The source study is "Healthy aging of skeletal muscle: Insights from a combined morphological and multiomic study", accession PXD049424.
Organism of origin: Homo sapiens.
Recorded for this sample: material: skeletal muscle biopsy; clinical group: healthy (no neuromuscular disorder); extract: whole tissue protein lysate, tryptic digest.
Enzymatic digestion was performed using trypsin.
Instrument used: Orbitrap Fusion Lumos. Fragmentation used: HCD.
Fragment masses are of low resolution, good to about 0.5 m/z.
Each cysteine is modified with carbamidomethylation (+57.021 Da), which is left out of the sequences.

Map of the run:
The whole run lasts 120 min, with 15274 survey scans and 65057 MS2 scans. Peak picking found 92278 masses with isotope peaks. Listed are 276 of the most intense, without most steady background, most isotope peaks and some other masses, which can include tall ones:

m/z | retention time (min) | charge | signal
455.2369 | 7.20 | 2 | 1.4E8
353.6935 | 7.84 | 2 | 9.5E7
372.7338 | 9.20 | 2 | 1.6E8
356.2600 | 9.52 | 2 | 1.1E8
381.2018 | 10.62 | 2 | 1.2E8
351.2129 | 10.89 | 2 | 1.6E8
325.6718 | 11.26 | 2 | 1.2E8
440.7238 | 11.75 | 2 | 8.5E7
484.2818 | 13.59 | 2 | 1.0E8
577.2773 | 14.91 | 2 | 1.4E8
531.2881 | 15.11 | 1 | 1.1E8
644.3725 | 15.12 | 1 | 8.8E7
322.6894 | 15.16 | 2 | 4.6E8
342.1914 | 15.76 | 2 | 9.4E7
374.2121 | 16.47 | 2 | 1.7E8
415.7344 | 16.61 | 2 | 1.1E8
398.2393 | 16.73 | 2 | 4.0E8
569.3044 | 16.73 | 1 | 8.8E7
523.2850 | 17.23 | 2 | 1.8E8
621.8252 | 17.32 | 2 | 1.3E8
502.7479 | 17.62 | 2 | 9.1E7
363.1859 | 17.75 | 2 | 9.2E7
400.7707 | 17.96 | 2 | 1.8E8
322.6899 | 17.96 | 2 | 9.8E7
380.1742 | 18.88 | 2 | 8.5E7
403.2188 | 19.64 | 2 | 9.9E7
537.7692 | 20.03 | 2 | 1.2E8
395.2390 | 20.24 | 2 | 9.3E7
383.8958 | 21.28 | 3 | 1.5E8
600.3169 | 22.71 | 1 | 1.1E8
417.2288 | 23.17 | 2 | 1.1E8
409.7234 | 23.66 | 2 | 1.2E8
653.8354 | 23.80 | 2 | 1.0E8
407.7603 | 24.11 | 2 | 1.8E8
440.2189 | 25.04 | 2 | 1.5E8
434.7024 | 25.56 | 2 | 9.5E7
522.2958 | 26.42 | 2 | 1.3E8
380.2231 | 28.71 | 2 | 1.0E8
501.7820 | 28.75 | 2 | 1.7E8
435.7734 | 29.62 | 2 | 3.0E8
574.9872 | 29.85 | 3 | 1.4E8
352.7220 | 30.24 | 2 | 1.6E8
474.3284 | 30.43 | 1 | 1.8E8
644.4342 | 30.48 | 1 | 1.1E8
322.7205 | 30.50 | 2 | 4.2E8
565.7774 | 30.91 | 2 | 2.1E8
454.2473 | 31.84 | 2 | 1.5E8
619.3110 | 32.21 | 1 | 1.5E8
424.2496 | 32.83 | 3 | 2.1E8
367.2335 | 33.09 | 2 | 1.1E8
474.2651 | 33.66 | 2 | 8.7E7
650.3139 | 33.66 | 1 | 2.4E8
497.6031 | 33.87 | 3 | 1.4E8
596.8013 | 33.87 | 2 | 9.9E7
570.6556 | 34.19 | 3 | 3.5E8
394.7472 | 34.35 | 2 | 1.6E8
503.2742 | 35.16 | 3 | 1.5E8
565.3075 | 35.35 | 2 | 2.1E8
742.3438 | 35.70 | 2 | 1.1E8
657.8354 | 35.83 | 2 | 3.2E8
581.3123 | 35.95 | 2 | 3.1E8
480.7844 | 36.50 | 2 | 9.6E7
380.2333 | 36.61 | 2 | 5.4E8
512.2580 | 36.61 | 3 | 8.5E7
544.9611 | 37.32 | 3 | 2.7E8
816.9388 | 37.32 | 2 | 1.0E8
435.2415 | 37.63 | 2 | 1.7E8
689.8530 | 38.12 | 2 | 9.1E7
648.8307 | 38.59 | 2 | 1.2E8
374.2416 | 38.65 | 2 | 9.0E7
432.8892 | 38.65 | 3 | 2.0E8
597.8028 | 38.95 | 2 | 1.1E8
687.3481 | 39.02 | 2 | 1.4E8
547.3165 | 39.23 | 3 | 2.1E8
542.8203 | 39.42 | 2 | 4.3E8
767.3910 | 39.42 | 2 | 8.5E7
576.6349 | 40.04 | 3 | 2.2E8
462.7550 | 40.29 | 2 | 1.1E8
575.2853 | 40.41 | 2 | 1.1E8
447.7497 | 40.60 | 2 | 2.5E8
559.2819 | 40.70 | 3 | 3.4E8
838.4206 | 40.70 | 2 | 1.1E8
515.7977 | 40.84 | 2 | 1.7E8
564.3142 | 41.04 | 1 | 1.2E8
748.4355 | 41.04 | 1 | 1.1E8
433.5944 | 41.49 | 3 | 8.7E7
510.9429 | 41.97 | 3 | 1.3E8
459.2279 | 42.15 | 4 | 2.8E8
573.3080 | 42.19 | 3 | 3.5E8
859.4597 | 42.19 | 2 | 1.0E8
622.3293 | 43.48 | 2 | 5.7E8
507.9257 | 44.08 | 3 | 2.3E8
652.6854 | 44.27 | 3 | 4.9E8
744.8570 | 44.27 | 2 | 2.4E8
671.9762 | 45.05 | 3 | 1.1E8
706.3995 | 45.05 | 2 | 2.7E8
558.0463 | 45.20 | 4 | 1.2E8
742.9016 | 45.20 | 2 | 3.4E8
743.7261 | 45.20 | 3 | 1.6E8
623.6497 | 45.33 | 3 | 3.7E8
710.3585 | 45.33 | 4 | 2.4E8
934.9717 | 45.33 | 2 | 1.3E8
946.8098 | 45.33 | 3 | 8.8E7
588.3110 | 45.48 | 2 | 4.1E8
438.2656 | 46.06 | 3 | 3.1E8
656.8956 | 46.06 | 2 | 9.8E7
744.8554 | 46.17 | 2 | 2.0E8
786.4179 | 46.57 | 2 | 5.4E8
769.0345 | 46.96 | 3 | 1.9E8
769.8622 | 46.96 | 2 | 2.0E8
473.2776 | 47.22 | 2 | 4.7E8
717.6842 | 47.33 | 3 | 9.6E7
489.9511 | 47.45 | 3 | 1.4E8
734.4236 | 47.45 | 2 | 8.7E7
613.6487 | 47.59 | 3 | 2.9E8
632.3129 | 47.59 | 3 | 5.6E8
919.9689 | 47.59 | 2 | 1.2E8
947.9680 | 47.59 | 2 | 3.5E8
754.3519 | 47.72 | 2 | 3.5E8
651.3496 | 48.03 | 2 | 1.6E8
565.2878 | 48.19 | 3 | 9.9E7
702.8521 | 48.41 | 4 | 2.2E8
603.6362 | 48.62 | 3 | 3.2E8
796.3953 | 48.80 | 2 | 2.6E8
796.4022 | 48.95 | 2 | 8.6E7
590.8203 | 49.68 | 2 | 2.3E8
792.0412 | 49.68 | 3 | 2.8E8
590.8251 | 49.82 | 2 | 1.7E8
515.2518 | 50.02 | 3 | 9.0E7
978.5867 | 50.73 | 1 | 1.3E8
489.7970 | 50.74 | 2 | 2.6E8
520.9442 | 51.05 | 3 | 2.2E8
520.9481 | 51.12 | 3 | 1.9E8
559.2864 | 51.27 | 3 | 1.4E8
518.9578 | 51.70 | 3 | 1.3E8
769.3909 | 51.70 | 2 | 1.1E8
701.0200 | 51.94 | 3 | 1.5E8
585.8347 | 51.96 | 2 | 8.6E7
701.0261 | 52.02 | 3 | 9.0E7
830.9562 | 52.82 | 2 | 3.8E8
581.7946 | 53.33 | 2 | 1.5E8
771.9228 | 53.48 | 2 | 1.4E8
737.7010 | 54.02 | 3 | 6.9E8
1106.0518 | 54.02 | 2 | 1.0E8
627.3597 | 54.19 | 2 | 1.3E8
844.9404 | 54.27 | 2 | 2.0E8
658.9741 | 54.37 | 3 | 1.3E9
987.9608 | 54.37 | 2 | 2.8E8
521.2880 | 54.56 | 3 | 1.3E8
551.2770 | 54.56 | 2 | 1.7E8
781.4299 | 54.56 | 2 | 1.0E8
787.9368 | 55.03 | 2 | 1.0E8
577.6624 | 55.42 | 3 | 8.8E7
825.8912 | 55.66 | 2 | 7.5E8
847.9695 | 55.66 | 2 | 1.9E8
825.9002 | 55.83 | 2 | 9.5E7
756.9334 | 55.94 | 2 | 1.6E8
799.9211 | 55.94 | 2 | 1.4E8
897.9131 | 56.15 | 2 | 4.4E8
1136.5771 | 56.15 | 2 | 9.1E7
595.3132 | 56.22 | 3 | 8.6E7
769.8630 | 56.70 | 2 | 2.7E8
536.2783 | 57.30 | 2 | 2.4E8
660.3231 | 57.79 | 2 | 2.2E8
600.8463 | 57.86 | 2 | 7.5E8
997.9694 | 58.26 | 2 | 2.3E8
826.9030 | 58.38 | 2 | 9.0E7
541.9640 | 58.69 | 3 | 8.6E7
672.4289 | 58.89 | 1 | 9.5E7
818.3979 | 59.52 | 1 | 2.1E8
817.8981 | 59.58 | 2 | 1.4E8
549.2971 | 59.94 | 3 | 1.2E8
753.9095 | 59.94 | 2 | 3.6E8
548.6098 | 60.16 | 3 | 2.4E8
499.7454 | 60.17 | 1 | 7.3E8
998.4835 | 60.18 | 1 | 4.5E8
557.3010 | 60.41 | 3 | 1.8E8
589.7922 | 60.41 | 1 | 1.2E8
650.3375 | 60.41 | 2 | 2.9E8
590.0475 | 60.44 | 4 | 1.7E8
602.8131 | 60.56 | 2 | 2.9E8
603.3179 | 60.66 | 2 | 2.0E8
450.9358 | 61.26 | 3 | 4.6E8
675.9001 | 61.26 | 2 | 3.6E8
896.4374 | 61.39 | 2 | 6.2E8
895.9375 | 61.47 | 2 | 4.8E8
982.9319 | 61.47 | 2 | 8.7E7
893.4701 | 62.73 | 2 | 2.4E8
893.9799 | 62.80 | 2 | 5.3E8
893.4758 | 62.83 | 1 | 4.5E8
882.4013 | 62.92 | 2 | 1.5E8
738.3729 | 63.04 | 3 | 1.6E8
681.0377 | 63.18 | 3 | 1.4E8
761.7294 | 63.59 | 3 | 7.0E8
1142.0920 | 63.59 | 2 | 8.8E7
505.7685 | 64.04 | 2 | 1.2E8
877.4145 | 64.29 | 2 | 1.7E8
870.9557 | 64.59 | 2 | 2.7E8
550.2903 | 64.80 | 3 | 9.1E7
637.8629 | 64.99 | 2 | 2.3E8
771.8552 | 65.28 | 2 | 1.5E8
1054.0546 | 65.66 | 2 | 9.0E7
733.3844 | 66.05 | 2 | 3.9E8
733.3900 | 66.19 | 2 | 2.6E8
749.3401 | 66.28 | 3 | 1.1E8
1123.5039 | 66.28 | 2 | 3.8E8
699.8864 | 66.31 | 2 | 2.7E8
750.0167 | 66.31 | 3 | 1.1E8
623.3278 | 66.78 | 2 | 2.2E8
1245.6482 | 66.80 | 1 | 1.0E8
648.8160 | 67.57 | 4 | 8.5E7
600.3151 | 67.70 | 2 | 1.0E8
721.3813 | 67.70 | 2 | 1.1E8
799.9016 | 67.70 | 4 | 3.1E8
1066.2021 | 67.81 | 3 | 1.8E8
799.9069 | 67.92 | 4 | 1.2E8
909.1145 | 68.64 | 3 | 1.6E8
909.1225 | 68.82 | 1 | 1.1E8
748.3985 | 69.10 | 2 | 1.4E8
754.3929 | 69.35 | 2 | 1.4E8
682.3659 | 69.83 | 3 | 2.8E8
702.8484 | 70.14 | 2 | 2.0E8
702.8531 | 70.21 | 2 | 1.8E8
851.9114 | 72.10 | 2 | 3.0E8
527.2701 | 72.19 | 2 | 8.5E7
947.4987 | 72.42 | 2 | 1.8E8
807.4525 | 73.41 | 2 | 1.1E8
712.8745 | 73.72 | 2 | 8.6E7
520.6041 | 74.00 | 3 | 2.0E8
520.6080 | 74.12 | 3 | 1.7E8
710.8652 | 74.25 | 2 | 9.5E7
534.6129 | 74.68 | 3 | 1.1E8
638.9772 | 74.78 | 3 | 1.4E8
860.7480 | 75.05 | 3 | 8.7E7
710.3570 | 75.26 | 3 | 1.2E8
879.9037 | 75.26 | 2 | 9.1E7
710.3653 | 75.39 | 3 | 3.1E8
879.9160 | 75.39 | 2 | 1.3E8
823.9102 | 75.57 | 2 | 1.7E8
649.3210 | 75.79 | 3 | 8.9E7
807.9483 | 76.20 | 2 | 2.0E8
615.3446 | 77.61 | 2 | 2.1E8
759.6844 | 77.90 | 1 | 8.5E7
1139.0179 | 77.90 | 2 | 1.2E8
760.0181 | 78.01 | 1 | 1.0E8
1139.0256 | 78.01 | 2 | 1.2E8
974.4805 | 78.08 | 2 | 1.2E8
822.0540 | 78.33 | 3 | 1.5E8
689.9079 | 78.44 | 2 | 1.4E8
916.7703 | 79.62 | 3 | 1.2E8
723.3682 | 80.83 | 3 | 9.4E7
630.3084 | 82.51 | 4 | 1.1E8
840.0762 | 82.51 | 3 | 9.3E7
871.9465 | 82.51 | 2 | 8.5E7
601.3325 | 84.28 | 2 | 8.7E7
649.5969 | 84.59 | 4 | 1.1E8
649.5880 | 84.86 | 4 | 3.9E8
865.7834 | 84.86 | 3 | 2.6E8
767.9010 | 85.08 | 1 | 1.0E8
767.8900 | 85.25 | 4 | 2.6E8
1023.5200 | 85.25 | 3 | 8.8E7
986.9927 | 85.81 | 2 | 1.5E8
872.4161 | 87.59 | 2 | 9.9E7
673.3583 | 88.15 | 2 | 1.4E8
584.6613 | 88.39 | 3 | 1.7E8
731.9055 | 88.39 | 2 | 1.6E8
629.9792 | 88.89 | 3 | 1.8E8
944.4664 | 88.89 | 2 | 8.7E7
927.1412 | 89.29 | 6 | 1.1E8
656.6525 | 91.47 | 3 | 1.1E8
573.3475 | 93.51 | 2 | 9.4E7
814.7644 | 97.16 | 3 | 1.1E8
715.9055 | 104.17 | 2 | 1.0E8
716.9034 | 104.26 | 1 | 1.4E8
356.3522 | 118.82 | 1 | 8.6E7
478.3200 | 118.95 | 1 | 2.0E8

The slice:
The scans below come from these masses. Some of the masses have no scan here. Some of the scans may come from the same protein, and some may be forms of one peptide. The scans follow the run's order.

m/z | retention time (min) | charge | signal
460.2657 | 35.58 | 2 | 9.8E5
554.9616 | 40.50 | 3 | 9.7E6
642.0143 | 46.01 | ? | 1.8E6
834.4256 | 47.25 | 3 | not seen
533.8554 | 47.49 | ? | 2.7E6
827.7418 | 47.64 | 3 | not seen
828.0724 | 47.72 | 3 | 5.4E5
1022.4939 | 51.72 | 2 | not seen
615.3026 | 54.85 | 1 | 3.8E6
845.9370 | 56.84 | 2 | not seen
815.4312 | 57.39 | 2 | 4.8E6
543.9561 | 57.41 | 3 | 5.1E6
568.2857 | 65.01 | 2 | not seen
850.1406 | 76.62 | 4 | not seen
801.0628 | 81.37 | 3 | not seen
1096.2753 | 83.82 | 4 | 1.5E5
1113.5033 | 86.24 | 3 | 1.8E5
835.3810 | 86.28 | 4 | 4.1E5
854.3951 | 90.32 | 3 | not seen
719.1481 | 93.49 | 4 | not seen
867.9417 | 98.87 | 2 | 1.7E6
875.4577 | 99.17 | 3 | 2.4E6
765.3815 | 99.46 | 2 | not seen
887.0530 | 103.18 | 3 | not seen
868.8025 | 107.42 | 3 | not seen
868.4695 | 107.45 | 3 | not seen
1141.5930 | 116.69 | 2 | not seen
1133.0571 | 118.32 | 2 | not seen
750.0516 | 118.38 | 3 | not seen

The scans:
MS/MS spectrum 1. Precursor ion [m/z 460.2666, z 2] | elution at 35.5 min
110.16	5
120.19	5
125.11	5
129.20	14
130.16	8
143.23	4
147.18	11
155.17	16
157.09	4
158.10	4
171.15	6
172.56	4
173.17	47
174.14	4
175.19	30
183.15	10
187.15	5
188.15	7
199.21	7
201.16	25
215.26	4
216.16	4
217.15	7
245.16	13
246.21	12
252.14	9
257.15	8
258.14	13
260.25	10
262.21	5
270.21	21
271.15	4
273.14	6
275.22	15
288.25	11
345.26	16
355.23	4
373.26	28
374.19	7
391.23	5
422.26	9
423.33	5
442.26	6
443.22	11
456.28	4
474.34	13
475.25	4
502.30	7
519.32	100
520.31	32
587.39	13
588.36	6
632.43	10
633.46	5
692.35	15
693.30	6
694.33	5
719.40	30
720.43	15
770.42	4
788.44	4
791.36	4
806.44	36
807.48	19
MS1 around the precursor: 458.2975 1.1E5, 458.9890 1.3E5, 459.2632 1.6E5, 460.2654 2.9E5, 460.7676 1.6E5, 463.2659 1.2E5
Candidate: LSSLPFQK, 99%
Fragment ions: immonium F 120.19; y(1)-H2O 129.20; y(1) 147.18; a(2) 173.17; b(2)-H2O 183.15; b(2) 201.16; y(2)-H2O 257.15; y(2)-NH3 258.14; a(3) or y(4)^2 260.25; b(3)-H2O 270.21; y(2) 275.22; b(3) 288.25; a(4) 373.26; y(3) 422.26; y(4)-NH3 502.30; y(4) 519.32; y(4) iso1 520.31; y(5) 632.43; y(6) 719.40; y(6) iso1 720.43; y(7)-H2O 788.44; y(7) 806.44; y(7) iso1 807.48

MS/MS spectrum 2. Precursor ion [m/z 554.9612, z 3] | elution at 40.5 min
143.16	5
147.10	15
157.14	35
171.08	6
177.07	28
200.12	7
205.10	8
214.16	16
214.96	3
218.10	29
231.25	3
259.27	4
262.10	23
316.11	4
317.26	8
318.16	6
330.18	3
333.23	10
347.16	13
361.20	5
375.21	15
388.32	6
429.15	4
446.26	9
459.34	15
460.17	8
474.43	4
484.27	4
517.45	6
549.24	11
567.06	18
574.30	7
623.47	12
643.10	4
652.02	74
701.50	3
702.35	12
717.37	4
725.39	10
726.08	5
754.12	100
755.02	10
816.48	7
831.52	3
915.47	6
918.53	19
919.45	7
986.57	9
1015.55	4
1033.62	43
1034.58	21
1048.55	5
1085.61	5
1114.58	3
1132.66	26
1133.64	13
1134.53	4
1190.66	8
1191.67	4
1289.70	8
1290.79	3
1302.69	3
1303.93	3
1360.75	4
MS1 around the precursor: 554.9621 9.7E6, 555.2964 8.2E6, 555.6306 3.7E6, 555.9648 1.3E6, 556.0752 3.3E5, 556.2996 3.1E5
Candidate: GVGFGLVDSEKDAAVAK, 99%
Fragment ions: y(1) 147.10; b(2) 157.14; y(2)-H2O 200.12; b(3) 214.16; y(2) 218.10; y(3) 317.26; a(4) 333.23; b(4) 361.20; y(4) 388.32; y(5) 459.34; y(10)^2 517.45; precursor-H2O^3 549.24; y(11)^2 567.06; y(6) 574.30; y(12)^2 623.47; y(13)^2 652.02; y(7) 702.35; y(14)^2 725.39; y(15)^2 754.12; y(8) 831.52; y(9) 918.53; y(9) iso1 919.45; y(10)-H2O 1015.55; y(10) 1033.62; y(10) iso1 1034.58; y(11)-H2O 1114.58; y(11) 1132.66; y(11) iso1 1133.64; y(13) 1302.69

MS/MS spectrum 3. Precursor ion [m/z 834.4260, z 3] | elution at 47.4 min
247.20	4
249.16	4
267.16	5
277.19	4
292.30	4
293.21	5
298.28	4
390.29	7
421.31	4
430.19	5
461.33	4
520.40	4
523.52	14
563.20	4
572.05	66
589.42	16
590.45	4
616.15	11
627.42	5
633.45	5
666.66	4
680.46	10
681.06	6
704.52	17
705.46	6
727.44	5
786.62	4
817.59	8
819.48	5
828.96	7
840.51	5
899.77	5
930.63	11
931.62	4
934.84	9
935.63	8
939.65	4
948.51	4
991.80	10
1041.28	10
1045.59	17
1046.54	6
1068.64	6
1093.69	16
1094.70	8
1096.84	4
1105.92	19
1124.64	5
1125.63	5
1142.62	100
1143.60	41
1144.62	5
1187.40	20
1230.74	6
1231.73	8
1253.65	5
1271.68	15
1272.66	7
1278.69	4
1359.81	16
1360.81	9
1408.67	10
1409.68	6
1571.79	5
Candidate: KYEVLALLYHEPPEDDKASQR, 99%
Fragment ions: b(2) 292.30; y(3) 390.29; b(3) 421.31; y(4) 461.33; b(4) 520.40; y(9)^2 523.52; y(10)^2 572.05; y(5) 589.42; y(5) iso1 590.45; b(10)^2 616.15; y(11)-H2O^2 627.42; b(5) 633.45; b(11)^2 680.46; y(6) or b(6) 704.52; y(13)^2 786.62; b(7) 817.59; y(7) 819.48; b(8) 930.63; b(8) iso1 931.62; y(16)^2 934.84; y(8) 948.51; y(17)^2 991.80; y(18)^2 1041.28; y(9) 1045.59; y(9) iso1 1046.54; b(9) 1093.69; b(9) iso1 1094.70; y(19)^2 1105.92; y(10)-H2O 1124.64; y(10)-NH3 1125.63; y(10) 1142.62; y(10) iso1 1143.60; y(20)^2 1187.40; b(10) 1230.74; y(11)-H2O 1253.65; y(11) 1271.68; y(11) iso1 1272.66; b(11) 1359.81; b(11) iso1 1360.81; y(12) 1408.67; y(12) iso1 1409.68; y(13) 1571.79

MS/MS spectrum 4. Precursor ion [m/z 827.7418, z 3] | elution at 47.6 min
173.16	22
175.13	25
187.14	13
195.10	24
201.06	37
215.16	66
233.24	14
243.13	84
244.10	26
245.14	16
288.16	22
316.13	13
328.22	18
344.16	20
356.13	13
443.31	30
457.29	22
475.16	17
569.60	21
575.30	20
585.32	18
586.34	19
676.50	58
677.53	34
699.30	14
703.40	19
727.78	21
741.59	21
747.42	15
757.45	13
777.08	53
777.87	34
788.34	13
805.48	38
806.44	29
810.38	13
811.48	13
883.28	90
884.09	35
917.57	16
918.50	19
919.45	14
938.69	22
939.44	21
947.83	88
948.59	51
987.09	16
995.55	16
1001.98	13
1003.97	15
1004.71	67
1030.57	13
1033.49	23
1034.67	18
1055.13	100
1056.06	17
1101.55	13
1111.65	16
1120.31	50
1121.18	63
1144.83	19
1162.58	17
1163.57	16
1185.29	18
Candidate: LEMTLEIVAESEHEERPAGQGR, 99%
Fragment ions: y(1) 175.13; a(2) 215.16; b(2) 243.13; b(3)-H2O 356.13; b(4)-H2O 457.29; b(4) 475.16; y(6) 585.32; b(6)-H2O 699.30; y(13)^2 or y(7) 741.59; y(14)^2 777.08; y(16)^2 883.28; y(17)^2 947.83; y(18)^2 1003.97; b(18)^2 1033.49; a(10) 1101.55; y(20)^2 1120.31

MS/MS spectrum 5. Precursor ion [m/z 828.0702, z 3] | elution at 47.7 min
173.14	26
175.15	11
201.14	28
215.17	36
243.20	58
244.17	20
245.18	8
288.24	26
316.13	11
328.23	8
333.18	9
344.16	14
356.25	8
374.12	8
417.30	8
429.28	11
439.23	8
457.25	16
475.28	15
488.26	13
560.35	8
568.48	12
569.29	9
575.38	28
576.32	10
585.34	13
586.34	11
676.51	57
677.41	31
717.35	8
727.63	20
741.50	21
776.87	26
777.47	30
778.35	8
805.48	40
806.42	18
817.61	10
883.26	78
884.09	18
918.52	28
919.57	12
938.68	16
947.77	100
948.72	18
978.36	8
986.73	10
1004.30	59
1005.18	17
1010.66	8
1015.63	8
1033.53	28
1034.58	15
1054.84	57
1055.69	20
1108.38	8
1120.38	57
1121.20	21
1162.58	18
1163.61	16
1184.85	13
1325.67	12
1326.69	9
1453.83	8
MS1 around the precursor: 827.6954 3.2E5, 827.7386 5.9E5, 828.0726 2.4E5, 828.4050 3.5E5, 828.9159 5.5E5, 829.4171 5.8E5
Candidate: LEMTLEIVAESEHEERPAGQ[Deamidated]GR, 20%; else LEMTLEIVAESEHEERPAGQGR at M+1, 15%
Fragment ions, assuming the first: y(1) 175.15; a(2) 215.17; b(2) 243.20; y(3)-NH3 344.16; b(3)-H2O 356.25; b(3) 374.12; b(4)-H2O 457.25; b(4) 475.28; b(6) 717.35; y(14)^2 777.47; y(16)^2 883.26; y(17)^2 947.77; y(18)^2 1004.30; y(19)^2 1054.84; y(20)^2 1120.38

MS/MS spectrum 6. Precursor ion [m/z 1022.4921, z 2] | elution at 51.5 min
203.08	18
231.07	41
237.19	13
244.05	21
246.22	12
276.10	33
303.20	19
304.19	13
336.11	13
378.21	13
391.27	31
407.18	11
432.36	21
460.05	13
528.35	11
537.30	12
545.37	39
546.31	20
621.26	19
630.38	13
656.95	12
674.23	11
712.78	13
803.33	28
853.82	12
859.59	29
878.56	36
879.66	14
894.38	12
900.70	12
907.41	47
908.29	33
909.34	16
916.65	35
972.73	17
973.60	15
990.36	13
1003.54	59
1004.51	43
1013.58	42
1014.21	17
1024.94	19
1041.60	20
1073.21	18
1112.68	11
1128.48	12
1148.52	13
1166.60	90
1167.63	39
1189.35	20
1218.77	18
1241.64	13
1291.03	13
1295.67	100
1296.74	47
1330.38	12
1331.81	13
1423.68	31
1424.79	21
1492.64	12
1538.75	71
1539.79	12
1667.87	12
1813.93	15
Candidate: VMFQDKEYSIEEIEAGR, 99%
Fragment ions: a(2) 203.08; b(2) 231.07; y(3) 303.20; b(3) 378.21; y(4) 432.36; y(5)-NH3 528.35; y(5) 545.37; b(5) 621.26; y(6) 674.23; y(12)^2 712.78; y(7) 803.33; b(7) 878.56; b(7) iso1 879.66; y(15)^2 or b(15)^2 907.41; y(8) 916.65; y(9) 1003.54; y(9) iso1 1004.51; precursor-H2O^2 1013.58; b(8) 1041.60; b(9) 1128.48; y(10)-H2O 1148.52; y(10) 1166.60; y(10) iso1 1167.63; b(10) 1241.64; y(11) 1295.67; y(11) iso1 1296.74; y(12) 1423.68; y(12) iso1 1424.79; y(13) 1538.75; y(13) iso1 1539.79; y(15) 1813.93

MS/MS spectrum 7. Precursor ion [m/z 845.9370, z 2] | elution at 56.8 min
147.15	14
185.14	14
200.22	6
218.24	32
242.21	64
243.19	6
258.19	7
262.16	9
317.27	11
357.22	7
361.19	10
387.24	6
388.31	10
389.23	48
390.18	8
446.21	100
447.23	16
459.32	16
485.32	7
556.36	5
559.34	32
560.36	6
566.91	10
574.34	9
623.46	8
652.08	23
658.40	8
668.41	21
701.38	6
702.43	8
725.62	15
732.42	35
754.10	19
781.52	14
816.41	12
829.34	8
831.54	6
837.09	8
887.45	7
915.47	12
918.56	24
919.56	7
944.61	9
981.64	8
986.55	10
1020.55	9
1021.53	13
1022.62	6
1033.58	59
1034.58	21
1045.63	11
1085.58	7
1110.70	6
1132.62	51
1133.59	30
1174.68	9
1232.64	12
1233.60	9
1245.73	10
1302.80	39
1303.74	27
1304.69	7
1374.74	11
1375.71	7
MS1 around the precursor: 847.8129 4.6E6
Relative to scan 2, this peptide measures about 28.00 Da heavier. Recurring here: scan 2's y(10), y(11), y(11)^2, y(12)^2, y(13), y(13)^2, y(14)^2 and y(15)^2. Shifted by that mass: that scan's b(2) to 185.14, b(3) to 242.21, b(4) to 389.23.
Candidate: [Formyl]-GVGFGLVDSEKDAAVAK, 90%
Fragment ions: y(1) 147.15; b(2) 185.14; y(2)-H2O 200.22; y(2) 218.24; b(3) 242.21; y(3) 317.27; a(4) 361.19; y(4) 388.31; b(4) 389.23; b(4) iso1 390.18; b(5) 446.21; b(5) iso1 447.23; y(5) 459.32; y(6)-H2O 556.36; b(6) 559.34; b(6) iso1 560.36; y(11)^2 566.91; y(6) 574.34; y(12)^2 623.46; y(13)^2 652.08; b(7) 658.40; y(7) 702.43; y(14)^2 725.62; y(15)^2 754.10; y(8) 831.54; precursor-H2O^2 837.09; y(9) 918.56; y(9) iso1 919.56; y(10) 1033.58; y(10) iso1 1034.58; y(11) 1132.62; y(11) iso1 1133.59; b(12) 1232.64; b(12) iso1 1233.60; y(12) 1245.73; y(13) 1302.80; b(14) 1374.74; b(14) iso1 1375.71

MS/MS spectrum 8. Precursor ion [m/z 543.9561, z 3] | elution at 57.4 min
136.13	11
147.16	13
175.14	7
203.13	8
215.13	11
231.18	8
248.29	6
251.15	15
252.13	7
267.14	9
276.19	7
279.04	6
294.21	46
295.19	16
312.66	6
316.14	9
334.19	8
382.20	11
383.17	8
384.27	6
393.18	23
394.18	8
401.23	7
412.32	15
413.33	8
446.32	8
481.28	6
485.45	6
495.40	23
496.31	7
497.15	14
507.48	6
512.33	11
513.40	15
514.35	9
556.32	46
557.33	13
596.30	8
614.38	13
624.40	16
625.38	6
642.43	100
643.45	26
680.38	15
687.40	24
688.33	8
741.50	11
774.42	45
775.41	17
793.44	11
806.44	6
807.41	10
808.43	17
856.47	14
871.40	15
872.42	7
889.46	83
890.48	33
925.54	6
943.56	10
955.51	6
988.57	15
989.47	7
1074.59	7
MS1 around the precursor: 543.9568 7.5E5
Candidate: KLGLTEVDSMYVFK, 99%
Fragment ions: immonium Y 136.13; y(1) 147.16; y(2)-H2O 276.19; y(2) 294.21; y(3) 393.18; y(3) iso1 394.18; b(4) 412.32; a(5) 485.45; b(5) 513.40; y(4) 556.32; y(4) iso1 557.33; a(6) 614.38; b(6)-H2O 624.40; b(6) 642.43; b(6) iso1 643.45; y(5) 687.40; y(5) iso1 688.33; b(7) 741.50; y(6) 774.42; y(6) iso1 775.41; b(8) 856.47; y(7)-H2O 871.40; y(7) 889.46; y(7) iso1 890.48; b(9)-H2O 925.54; b(9) 943.56; y(8) 988.57; y(8) iso1 989.47; b(10) 1074.59

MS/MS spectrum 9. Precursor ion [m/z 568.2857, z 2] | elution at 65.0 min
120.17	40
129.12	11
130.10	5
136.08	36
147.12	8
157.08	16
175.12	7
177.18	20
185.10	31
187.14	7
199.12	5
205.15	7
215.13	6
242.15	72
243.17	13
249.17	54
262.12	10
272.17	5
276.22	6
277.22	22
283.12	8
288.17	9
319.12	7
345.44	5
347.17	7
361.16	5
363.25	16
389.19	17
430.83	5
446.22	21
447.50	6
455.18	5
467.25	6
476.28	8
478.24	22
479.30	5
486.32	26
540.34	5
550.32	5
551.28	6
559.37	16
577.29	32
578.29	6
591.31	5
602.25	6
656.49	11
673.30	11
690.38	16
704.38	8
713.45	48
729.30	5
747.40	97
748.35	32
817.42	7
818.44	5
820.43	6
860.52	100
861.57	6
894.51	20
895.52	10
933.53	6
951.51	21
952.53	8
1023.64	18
Compared with scan 7, this peptide measures about 555.30 Da lighter. Shared peaks include scan 7's b(2), b(3), b(4), b(5) and y(1). Moved by the same mass: that scan's y(8) to 276.22 (y(2) here), y(9) to 363.25 (y(3) here), y(10) to 478.24 (y(4) here), y(11) to 577.29 (y(5) here), y(12) to 690.38 (y(6) here).
Candidate: [Formyl]-GVGFGLVDSEK, 90%
Fragment ions: immonium F 120.17; y(1)-H2O 129.12; y(1) 147.12; a(2) 157.08; b(2) 185.10; b(3) 242.15; y(2) 276.22; a(4) 361.16; y(3) 363.25; b(4) 389.19; b(5) 446.22; y(9)^2 476.28; y(4) 478.24; y(4) iso1 479.30; y(5) 577.29; y(5) iso1 578.29; y(6)-NH3 673.30; y(6) 690.38; y(7) 747.40; y(7) iso1 748.35; b(9) 860.52; b(9) iso1 861.57; y(8) 894.51; y(8) iso1 895.52; y(9)-H2O 933.53; y(9) 951.51; y(9) iso1 952.53

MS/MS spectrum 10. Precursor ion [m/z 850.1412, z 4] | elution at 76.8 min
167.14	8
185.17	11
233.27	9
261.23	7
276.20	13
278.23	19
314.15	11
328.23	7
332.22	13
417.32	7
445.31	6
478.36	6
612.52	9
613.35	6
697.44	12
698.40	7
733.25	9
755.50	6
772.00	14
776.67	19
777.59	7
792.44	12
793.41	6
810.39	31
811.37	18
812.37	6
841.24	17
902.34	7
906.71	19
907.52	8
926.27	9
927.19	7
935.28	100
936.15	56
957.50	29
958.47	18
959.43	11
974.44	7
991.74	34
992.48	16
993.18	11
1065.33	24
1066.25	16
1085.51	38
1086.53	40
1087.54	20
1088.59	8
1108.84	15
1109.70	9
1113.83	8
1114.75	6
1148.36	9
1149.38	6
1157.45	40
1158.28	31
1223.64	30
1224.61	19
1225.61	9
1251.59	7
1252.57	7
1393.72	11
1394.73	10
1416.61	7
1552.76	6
Candidate: unidentified

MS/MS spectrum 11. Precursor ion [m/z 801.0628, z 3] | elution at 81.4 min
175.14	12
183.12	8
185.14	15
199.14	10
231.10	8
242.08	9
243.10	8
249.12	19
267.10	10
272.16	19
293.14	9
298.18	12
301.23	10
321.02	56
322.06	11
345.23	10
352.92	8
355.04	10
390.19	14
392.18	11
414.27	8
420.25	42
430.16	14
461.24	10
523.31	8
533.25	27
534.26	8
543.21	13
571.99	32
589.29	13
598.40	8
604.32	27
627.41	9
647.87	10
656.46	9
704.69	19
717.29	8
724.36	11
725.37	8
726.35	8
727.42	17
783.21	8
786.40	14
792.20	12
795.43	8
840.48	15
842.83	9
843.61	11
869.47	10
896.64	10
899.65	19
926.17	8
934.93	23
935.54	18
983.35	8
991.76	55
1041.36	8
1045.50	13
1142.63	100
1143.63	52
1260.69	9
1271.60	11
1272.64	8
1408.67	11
Compared with scan 3, this peptide measures about 100.09 Da lighter. The peaks in common include scan 3's y(9)^2, y(10), y(10)^2, y(11), y(12), y(13)^2, y(16)^2 and y(17)^2. Shifted by that mass: that scan's b(3) to 321.02 (b(2) here), b(4) to 420.25 (b(3) here), b(5) to 533.25 (b(4) here), b(7) to 717.29 (b(6) here).
Candidate: [Formyl]-YEVLALLYHEPPEDDKASQR, 90%
Fragment ions: y(1) 175.14; y(4)^2 231.10; a(2) 293.14; b(2) 321.02; y(6)^2 352.92; y(3) 390.19; a(3) 392.18; b(3) 420.25; y(4) 461.24; y(9)^2 523.31; b(4) 533.25; b(4) iso1 534.26; y(10)^2 571.99; y(5) 589.29; b(5) 604.32; y(11)-H2O^2 627.41; b(16)^3 647.87; b(6) 717.29; b(12)^2 727.42; y(13)^2 786.40; b(13)^2 792.20; precursor-H2O^3 795.43; b(14)-H2O^2 840.48; y(14)^2 842.83; y(15)^2 899.65; y(16)^2 934.93; y(17)-NH3^2 983.35; y(17)^2 991.76; y(9) 1045.50; y(10) 1142.63; y(10) iso1 1143.63; y(11) 1271.60; y(11) iso1 1272.64; y(12) 1408.67

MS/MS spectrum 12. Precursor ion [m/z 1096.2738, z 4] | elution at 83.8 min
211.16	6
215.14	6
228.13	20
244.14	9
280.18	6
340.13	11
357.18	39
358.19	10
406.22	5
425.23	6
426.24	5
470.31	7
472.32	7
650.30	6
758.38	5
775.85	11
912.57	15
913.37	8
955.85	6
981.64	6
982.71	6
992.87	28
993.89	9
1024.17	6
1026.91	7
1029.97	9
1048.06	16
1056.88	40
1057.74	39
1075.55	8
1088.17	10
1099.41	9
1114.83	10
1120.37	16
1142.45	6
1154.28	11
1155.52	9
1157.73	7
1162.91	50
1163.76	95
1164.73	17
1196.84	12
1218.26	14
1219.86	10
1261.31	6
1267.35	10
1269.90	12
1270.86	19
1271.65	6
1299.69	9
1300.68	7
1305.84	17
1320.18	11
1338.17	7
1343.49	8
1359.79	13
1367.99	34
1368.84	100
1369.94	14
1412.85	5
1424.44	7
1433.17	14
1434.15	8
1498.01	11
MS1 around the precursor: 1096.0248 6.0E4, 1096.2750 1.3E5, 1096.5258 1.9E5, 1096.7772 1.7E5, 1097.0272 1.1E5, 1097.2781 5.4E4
Candidate: LNEIDFYEAFM[Oxidation]EEPVTIPDKPNSEEEIVN[Deamidated]FVEEHRR, 60%; else LNEIDFYEAFM[Oxidation]EEPVTIPDKPN[Deamidated]SEEEIVNFVEEHRR, 10%; else LNEIDFYEAFM[Oxidation]EEPVTIPDKPNSEEEIVNFVEEHRR at M+1, 5%
Fragment ions, assuming the first: b(2)-NH3 211.16; b(2) 228.13; b(3)-NH3 340.13; b(3) 357.18; b(3) iso1 358.19; b(4) 470.31; y(10)^2 650.30; y(19)^3 775.85; y(23)^3 912.57; y(17)^2 1056.88; y(18)^2 1114.83; y(28)^3 1120.37; y(19)-H2O^2 1154.28; y(19)^2 1162.91; y(20)^2 1219.86; y(21)^2 1269.90; y(10) 1299.69; y(10) iso1 1300.68; y(23)^2 1367.99; y(24)^2 1433.17

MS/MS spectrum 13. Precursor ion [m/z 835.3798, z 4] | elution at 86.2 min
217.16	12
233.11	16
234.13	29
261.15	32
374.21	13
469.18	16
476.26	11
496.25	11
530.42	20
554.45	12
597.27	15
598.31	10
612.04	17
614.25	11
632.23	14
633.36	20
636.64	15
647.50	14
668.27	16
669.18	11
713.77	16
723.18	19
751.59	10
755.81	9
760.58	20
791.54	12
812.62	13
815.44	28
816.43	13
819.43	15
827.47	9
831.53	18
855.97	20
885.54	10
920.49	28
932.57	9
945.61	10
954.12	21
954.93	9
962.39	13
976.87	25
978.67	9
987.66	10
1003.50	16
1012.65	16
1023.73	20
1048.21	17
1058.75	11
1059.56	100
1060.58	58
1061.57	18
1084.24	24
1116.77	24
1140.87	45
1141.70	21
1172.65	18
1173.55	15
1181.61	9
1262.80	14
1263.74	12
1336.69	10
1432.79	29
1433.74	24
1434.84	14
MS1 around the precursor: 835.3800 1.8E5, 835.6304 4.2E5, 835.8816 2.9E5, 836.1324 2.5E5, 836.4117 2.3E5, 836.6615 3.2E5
Candidate: DSEHYKAFEDAAEEFHPYIPFFATFDSK, 99%
Fragment ions: y(2)-NH3 217.16; y(2) 234.13; b(4) 469.18; y(4) 496.25; y(9)^2 530.42; b(9)^2 554.45; y(5) 597.27; b(10)^2 612.04; b(5)-H2O 614.25; b(5) 632.23; b(16)^3 636.64; b(11)^2 647.50; y(6) or y(11)^2 668.27; y(7) 815.44; y(7) iso1 816.43; b(15)^2 885.54; b(16)^2 954.12; y(8) 962.39; y(25)^3 1003.50; y(17)^2 1023.73; y(9) 1059.56; y(9) iso1 1060.58; b(18)^2 1084.24; y(19)^2 1116.77; b(19)^2 1140.87; y(10) 1172.65; y(10) iso1 1173.55; b(21)^2 1262.80; y(12) 1432.79; y(12) iso1 1433.74

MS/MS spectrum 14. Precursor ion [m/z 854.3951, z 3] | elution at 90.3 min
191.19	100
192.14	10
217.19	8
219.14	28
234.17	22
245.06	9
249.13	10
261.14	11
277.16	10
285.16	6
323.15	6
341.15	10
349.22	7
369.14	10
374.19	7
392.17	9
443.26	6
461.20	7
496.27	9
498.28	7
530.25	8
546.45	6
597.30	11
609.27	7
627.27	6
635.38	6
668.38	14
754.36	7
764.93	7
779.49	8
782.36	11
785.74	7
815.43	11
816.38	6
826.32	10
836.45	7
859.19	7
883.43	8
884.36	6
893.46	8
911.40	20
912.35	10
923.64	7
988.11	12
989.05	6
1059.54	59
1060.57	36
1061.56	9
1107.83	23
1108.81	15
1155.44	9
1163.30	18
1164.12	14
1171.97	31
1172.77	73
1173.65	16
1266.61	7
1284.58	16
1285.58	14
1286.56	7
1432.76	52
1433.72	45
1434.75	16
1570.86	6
Compared with scan 13, the neutral mass is about 777.33 Da lighter. The peaks in common include scan 13's y(2), y(4), y(5), y(7), y(9), y(9)^2, y(10) and y(12).
Candidate: AFED[Dehydrated]AAEEFHPYIPFFATFDSK, 75%; else AFE[Dehydrated]DAAEEFHPYIPFFATFDSK, 10%
The peaks do not settle the modification site.
Fragment ions, assuming the first: a(2) 191.19; y(2)-NH3 217.19; b(2) 219.14; y(2) 234.17; y(3) 349.22; y(4) 496.27; b(5)-H2O 498.28; y(9)^2 530.25; y(5) 597.30; y(6) 668.38; y(13)^2 785.74; y(7) 815.43; y(7) iso1 816.38; y(14)^2 859.19; y(15)^2 923.64; y(16)^2 988.11; y(9) 1059.54; y(9) iso1 1060.57; y(19)^2 1107.83; b(20)-H2O^2 1155.44; y(20)-H2O^2 1163.30; y(20)^2 1171.97; y(10) 1172.77; y(10) iso1 1173.65; y(12) 1432.76; y(12) iso1 1433.72

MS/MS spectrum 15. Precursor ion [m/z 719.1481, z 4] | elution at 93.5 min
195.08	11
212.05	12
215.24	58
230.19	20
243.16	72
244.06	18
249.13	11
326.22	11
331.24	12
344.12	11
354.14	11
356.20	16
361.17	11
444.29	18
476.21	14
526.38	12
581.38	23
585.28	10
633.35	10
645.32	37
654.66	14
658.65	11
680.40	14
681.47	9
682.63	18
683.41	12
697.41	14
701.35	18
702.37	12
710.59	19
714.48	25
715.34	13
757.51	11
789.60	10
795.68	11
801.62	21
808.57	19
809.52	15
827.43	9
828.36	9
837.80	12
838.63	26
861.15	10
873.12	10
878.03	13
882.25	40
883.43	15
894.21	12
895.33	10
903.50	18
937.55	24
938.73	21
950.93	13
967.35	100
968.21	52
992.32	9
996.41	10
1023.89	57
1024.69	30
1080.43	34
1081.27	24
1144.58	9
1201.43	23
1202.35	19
Candidate: IETQNQLLGIADRLEAGLEQ[Deamidated]VHLALK, 55%; else IETQNQLLGIADR[Deamidated]LEAGLEQVHLALK, 15%
The peaks do not settle the modification site.
Fragment ions, assuming the first: a(2) 215.24; b(2) 243.16; b(3)-H2O 326.22; y(3) 331.24; b(3) 344.12; y(4) 444.29; y(9)^2 526.38; y(5) 581.38; y(18)^3 645.32; y(6) 680.40; y(14)^2 789.60; y(7) 809.52; b(7) 827.43; y(16)^2 882.25; y(18)^2 967.35; y(20)^2 1080.43; y(21)^2 1144.58

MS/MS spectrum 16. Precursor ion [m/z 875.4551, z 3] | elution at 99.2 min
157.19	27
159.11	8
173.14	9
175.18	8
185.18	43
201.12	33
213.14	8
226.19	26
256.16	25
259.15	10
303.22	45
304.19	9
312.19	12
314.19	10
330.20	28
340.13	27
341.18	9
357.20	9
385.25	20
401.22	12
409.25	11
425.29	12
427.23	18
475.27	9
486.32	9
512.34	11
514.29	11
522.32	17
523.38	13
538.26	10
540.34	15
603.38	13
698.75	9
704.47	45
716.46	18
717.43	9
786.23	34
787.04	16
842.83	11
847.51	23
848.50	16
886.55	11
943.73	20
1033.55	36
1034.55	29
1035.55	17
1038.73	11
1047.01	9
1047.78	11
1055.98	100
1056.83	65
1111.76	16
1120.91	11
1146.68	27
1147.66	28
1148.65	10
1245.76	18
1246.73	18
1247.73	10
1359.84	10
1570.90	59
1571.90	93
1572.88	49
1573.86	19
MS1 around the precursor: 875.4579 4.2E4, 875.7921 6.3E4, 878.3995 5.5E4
Candidate: unidentified

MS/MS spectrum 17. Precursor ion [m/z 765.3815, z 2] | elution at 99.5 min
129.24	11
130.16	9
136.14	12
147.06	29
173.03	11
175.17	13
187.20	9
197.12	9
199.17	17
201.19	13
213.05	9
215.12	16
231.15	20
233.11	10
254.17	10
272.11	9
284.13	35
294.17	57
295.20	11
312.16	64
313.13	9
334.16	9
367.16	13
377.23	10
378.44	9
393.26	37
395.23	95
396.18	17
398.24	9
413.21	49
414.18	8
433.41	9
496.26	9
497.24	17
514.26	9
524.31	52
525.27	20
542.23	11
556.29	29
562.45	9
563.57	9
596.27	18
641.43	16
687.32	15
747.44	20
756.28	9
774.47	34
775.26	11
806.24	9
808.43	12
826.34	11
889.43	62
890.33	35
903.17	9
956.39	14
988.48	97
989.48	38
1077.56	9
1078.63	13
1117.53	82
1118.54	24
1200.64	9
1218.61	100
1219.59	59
Relative to scan 8, the neutral mass is about 100.10 Da lighter. The peaks in common include scan 8's y(1), y(2), y(3), y(4), y(5), y(6), y(7) and y(8). Shifted by that mass: that scan's b(4) to 312.16 (b(3) here), b(5) to 413.21 (b(4) here), b(6) to 542.23 (b(5) here), b(7) to 641.43 (b(6) here).
Candidate: [Formyl]-LGLTEVDSMYVFK, 90%
Fragment ions: immonium Y 136.14; y(1) 147.06; b(2) 199.17; a(3) 284.13; y(2) 294.17; b(3) 312.16; y(3) 393.26; b(4)-H2O 395.23; b(4)-H2O iso1 396.18; b(4) 413.21; b(4) iso1 414.18; a(5) 514.26; b(5)-H2O 524.31; b(5)-H2O iso1 525.27; b(5) 542.23; y(4) 556.29; b(6) 641.43; y(5) 687.32; y(6) 774.47; y(7) 889.43; y(7) iso1 890.33; b(9)-H2O 956.39; y(8) 988.48; y(8) iso1 989.48; y(9) 1117.53; y(9) iso1 1118.54; y(10) 1218.61; y(10) iso1 1219.59

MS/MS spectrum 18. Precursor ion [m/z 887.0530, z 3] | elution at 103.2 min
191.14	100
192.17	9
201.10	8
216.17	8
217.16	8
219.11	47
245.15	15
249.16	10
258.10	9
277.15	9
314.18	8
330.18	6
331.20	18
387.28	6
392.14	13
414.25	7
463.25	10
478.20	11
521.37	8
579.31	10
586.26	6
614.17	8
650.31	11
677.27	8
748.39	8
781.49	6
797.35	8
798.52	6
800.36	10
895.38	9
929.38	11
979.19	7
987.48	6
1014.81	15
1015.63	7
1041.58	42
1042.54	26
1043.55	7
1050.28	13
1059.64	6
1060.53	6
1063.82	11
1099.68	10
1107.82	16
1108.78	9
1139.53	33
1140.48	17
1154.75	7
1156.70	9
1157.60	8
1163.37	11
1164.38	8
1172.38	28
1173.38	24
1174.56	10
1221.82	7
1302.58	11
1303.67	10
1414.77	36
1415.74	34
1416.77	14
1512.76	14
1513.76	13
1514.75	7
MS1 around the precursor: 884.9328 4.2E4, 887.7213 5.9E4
Candidate: AFEDAAEEFHPYIPFFATFDS[Phospho]K, 98%
Fragment ions: a(2) 191.14; b(2)-H2O 201.10; y(2)-H3PO4 216.17; b(2) 219.11; y(2) 314.18; b(3)-H2O 330.18; y(3)-H3PO4 331.20; b(4) 463.25; y(4)-H3PO4 478.20; y(9)-H3PO4^2 521.37; y(5)-H3PO4 579.31; y(6)-H3PO4 650.31; y(5) 677.27; y(6) 748.39; y(7)-H3PO4 797.35; b(14)-H2O^2 800.36; y(7) 895.38; y(16)-H3PO4^2 979.19; y(17)-H3PO4^2 1014.81; y(9)-H3PO4 1041.58; y(18)-H3PO4^2 1050.28; y(17)^2 1063.82; y(19)-H3PO4^2 1107.82; y(9) 1139.53; y(9) iso1 1140.48; y(10)-H3PO4 1154.75; y(19)^2 1156.70; y(20)-H3PO4^2 1172.38; y(12)-H3PO4 1414.77; y(12) 1512.76; y(12) iso1 1513.76

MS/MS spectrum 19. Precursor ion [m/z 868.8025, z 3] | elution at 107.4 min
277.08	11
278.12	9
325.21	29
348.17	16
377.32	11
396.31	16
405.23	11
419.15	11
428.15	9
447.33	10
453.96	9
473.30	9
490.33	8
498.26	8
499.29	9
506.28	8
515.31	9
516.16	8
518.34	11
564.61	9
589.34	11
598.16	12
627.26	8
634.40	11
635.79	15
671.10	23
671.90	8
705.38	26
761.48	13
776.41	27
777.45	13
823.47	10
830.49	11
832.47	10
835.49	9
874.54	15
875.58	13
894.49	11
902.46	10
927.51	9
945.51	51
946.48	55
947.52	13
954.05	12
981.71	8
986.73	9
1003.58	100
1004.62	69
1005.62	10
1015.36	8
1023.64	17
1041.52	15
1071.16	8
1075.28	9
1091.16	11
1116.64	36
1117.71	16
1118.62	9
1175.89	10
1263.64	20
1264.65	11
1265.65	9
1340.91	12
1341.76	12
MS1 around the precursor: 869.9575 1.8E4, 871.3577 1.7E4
Candidate: LAYVAAGDLAPINAFIGGLAAQEVMK at M+1, 55%; else LAYVAAGDLAPIN[Deamidated]AFIGGLAAQEVMK, 30%
A deamidated peptide is hard to tell from a heavier isotope of the unmodified one.
Fragment ions, assuming the first: y(2) 278.12; b(3) 348.17; y(3) 377.32; b(4) 447.33; a(5) 490.33; y(4) 506.28; b(5) 518.34; b(6) 589.34; y(5) 634.40; b(14)^2 671.10; y(6) 705.38; b(8) 761.48; y(7) 776.41; y(7) iso1 777.45; b(9) 874.54; b(10)-H2O 927.51; b(10) 945.51; y(9) 946.48; y(9) iso1 947.52; y(10) 1003.58; y(10) iso1 1004.62; y(11) 1116.64; y(11) iso1 1117.71; y(12) 1263.64; y(12) iso1 1264.65

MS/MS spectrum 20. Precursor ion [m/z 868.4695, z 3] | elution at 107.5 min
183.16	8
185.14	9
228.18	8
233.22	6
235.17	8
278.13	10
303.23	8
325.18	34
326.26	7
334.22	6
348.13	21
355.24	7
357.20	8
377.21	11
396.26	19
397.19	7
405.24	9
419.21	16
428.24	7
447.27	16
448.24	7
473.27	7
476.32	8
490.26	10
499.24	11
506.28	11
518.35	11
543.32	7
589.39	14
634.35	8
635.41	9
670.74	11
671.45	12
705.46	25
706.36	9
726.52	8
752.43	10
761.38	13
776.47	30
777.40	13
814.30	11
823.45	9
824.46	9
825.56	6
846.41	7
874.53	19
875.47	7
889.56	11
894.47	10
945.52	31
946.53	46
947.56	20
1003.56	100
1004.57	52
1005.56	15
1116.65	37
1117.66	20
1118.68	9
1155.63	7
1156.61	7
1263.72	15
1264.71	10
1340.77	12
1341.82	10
Candidate: LAYVAAGDLAPINAFIGGLAAQEVMK, 99%
Fragment ions: b(2) 185.14; y(2) 278.13; b(3) 348.13; y(3) 377.21; b(4) 447.27; b(4) iso1 448.24; y(4) 506.28; b(5) 518.35; b(6) 589.39; y(5) 634.35; b(13)^2 635.41; y(6) 705.46; y(6) iso1 706.36; b(8) 761.38; y(7) 776.47; y(7) iso1 777.40; a(9) 846.41; b(9) 874.53; b(9) iso1 875.47; y(8) 889.56; b(10) 945.52; y(9) 946.53; y(9) iso1 947.56; y(10) 1003.56; y(10) iso1 1004.57; y(11) 1116.65; y(11) iso1 1117.66; b(12) 1155.63; y(12) 1263.72; y(12) iso1 1264.71; b(14) 1340.77; b(14) iso1 1341.82

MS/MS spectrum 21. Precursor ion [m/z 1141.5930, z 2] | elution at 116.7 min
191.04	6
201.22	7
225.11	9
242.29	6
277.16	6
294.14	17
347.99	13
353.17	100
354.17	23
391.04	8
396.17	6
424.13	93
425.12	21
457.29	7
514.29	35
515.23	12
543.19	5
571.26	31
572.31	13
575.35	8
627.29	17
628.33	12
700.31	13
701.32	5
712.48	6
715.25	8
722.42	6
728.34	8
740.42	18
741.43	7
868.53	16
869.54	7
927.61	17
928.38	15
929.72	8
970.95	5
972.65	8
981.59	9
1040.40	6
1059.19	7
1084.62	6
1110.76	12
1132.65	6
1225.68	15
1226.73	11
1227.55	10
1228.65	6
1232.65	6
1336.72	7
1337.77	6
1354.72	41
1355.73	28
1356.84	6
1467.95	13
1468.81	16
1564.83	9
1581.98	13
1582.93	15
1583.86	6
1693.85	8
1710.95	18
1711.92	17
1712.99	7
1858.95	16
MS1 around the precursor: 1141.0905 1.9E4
Candidate: ELQAFEN[Ammonia-loss]IEDEIKLIGYFK, 25%; else ELQ[Ammonia-loss]AFENIEDEIKLIGYFK, 10%
The peaks do not settle the modification site.
Fragment ions, assuming the first: b(2)-H2O 225.11; y(2)-NH3 277.16; y(2) 294.14; b(3)-H2O 353.17; b(4)-H2O 424.13; y(3) 457.29; y(4) 514.29; y(4) iso1 515.23; b(5)-H2O 571.26; y(5) 627.29; b(6)-H2O 700.31; y(6)-H2O 722.42; y(6) 740.42; y(6) iso1 741.43; y(7) 868.53; y(7) iso1 869.54; y(8) 981.59; b(9)-NH3 1040.40; y(9) 1110.76; precursor-H2O^2 1132.65; y(10) 1225.68; y(10) iso1 1226.73; y(11)-H2O 1336.72; y(11) 1354.72; y(11) iso1 1355.73; y(12) 1467.95; y(13) 1564.83; y(14) 1693.85

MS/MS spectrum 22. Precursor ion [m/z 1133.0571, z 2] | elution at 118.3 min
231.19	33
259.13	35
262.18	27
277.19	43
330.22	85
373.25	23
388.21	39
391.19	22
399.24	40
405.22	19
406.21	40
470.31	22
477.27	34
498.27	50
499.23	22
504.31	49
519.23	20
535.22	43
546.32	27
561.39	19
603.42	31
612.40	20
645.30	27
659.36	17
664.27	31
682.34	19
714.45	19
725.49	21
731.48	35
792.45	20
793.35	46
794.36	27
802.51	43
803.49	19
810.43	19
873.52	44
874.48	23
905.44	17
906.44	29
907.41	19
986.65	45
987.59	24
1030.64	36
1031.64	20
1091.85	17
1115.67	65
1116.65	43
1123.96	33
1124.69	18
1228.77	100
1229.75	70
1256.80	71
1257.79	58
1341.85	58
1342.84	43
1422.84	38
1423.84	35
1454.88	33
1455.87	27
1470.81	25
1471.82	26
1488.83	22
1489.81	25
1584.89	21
Candidate: Q[Deamidated]FEM[Oxidation]EELILELAAQVLEDK, 90%
Fragment ions: b(2)-H2O 259.13; y(2) 262.18; b(2) 277.19; y(3)-H2O 373.25; b(3)-H2O 388.21; y(3) 391.19; b(3) 406.21; y(4) 504.31; b(4)-H2O 535.22; y(5) 603.42; b(5)-H2O 664.27; b(5) 682.34; y(6)-NH3 714.45; y(6) 731.48; y(14)^2 792.45; b(6)-H2O 793.35; y(7) 802.51; y(7) iso1 803.49; y(8) 873.52; y(8) iso1 874.48; b(7)-H2O 906.44; y(9) 986.65; y(9) iso1 987.59; y(10) 1115.67; y(10) iso1 1116.65; precursor-H2O^2 1123.96; y(11) 1228.77; y(11) iso1 1229.75; y(12) 1341.85; y(12) iso1 1342.84; y(13) 1454.88; y(13) iso1 1455.87

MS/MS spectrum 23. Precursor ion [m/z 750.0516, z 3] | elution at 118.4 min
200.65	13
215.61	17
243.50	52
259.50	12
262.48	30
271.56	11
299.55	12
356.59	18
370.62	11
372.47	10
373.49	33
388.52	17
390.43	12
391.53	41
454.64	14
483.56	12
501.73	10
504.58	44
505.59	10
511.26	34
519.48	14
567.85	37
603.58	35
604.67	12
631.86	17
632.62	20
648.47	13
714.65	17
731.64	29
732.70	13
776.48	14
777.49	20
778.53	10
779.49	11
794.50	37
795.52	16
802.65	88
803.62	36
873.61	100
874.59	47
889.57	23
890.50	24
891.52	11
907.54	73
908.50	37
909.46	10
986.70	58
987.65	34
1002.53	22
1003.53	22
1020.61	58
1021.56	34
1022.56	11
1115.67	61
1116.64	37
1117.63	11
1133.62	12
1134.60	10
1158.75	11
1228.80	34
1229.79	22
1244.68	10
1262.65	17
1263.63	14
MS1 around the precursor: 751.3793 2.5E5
Compared with scan 22, the neutral mass is about 16.97 Da lighter. The peaks in common include scan 22's y(4), y(5), y(6), y(7), y(8), y(9), y(10) and y(11).
Candidate: QFEMEELILELAAQVLEDK, 99%
Fragment ions: y(2) 262.48; y(3) 391.53; y(4) 504.58; y(4) iso1 505.59; y(5) 603.58; y(5) iso1 604.67; b(10)^2 631.86; b(5)-NH3 648.47; y(6) 731.64; y(6) iso1 732.70; b(6)-H2O 776.48; b(6)-NH3 777.49; b(6)-NH3 iso1 778.53; b(6) 794.50; b(6) iso1 795.52; y(7) 802.65; y(7) iso1 803.62; y(8) 873.61; y(8) iso1 874.59; b(7)-H2O 889.57; b(7)-NH3 890.50; b(7)-NH3 iso1 891.52; b(7) 907.54; b(7) iso1 908.50; y(9) 986.70; y(9) iso1 987.65; b(8)-NH3 1003.53; b(8) 1020.61; b(8) iso1 1021.56; y(10) 1115.67; y(10) iso1 1116.64; b(9) 1133.62; b(9) iso1 1134.60; y(11) 1228.80; y(11) iso1 1229.79; b(10) 1262.65; b(10) iso1 1263.63

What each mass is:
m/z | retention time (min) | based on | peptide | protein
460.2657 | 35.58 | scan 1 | LSSLPFQK | NUTF2
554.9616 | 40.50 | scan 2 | GVGFGLVDSEKDAAVAK | CASQ1
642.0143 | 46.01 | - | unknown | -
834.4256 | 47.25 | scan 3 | KYEVLALLYHEPPEDDKASQR | CASQ1
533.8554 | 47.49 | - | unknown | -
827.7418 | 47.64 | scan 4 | LEMTLEIVAESEHEERPAGQGR | DYSF
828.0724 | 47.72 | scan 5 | LEMTLEIVAESEHEERPAGQ[Deamidated]GR (only a guess) | DYSF, if the peptide is right
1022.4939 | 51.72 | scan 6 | VMFQDKEYSIEEIEAGR | DYSF
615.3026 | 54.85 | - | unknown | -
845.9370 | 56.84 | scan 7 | [Formyl]-GVGFGLVDSEKDAAVAK | CASQ1
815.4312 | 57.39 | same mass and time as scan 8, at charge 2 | KLGLTEVDSMYVFK | CASQ1
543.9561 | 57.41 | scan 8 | KLGLTEVDSMYVFK | CASQ1
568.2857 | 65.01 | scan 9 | [Formyl]-GVGFGLVDSEK | CASQ1
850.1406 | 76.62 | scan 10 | unknown | -
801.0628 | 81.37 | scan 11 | [Formyl]-YEVLALLYHEPPEDDKASQR | CASQ1
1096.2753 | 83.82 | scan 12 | LNEIDFYEAFM[Oxidation]EEPVTIPDKPNSEEEIVN[Deamidated]FVEEHRR (uncertain) | CASQ1, if the peptide is right
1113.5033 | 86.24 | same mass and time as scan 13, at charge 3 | DSEHYKAFEDAAEEFHPYIPFFATFDSK | CASQ1
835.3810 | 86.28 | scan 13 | DSEHYKAFEDAAEEFHPYIPFFATFDSK | CASQ1
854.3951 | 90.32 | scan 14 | AFED[Dehydrated]AAEEFHPYIPFFATFDSK (site uncertain) | CASQ1
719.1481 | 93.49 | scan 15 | IETQNQLLGIADRLEAGLEQ[Deamidated]VHLALK (uncertain) | DYSF, if the peptide is right
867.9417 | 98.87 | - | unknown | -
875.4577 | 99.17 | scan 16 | unknown | -
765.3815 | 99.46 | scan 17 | [Formyl]-LGLTEVDSMYVFK | CASQ1
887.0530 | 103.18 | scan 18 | AFEDAAEEFHPYIPFFATFDS[Phospho]K | CASQ1
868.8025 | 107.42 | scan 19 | LAYVAAGDLAPINAFIGGLAAQEVMK at M+1 (uncertain) | UBA1
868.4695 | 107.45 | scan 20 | LAYVAAGDLAPINAFIGGLAAQEVMK | UBA1
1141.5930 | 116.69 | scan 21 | ELQAFEN[Ammonia-loss]IEDEIKLIGYFK (only a guess) | CASQ1, if the peptide is right
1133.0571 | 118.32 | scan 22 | Q[Deamidated]FEM[Oxidation]EELILELAAQVLEDK | CASQ1
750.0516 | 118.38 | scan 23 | QFEMEELILELAAQVLEDK | CASQ1

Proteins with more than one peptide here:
- Scans 2, 3, 7, 8, 9, 11, 13, 14, 17, 18, 22 and 23: 9 peptides of Calsequestrin-1 (CASQ1, P31415). These scans cover residues 63-133 and 190-217 of its 396 residues. Scans 12 and 21 may belong here too.
- Scans 4 and 6: 2 peptides of Dysferlin (DYSF, O75923). These scans cover residues 1721-1737 and 1985-2006 of its 2080 residues. Scans 5 and 15 may belong here too.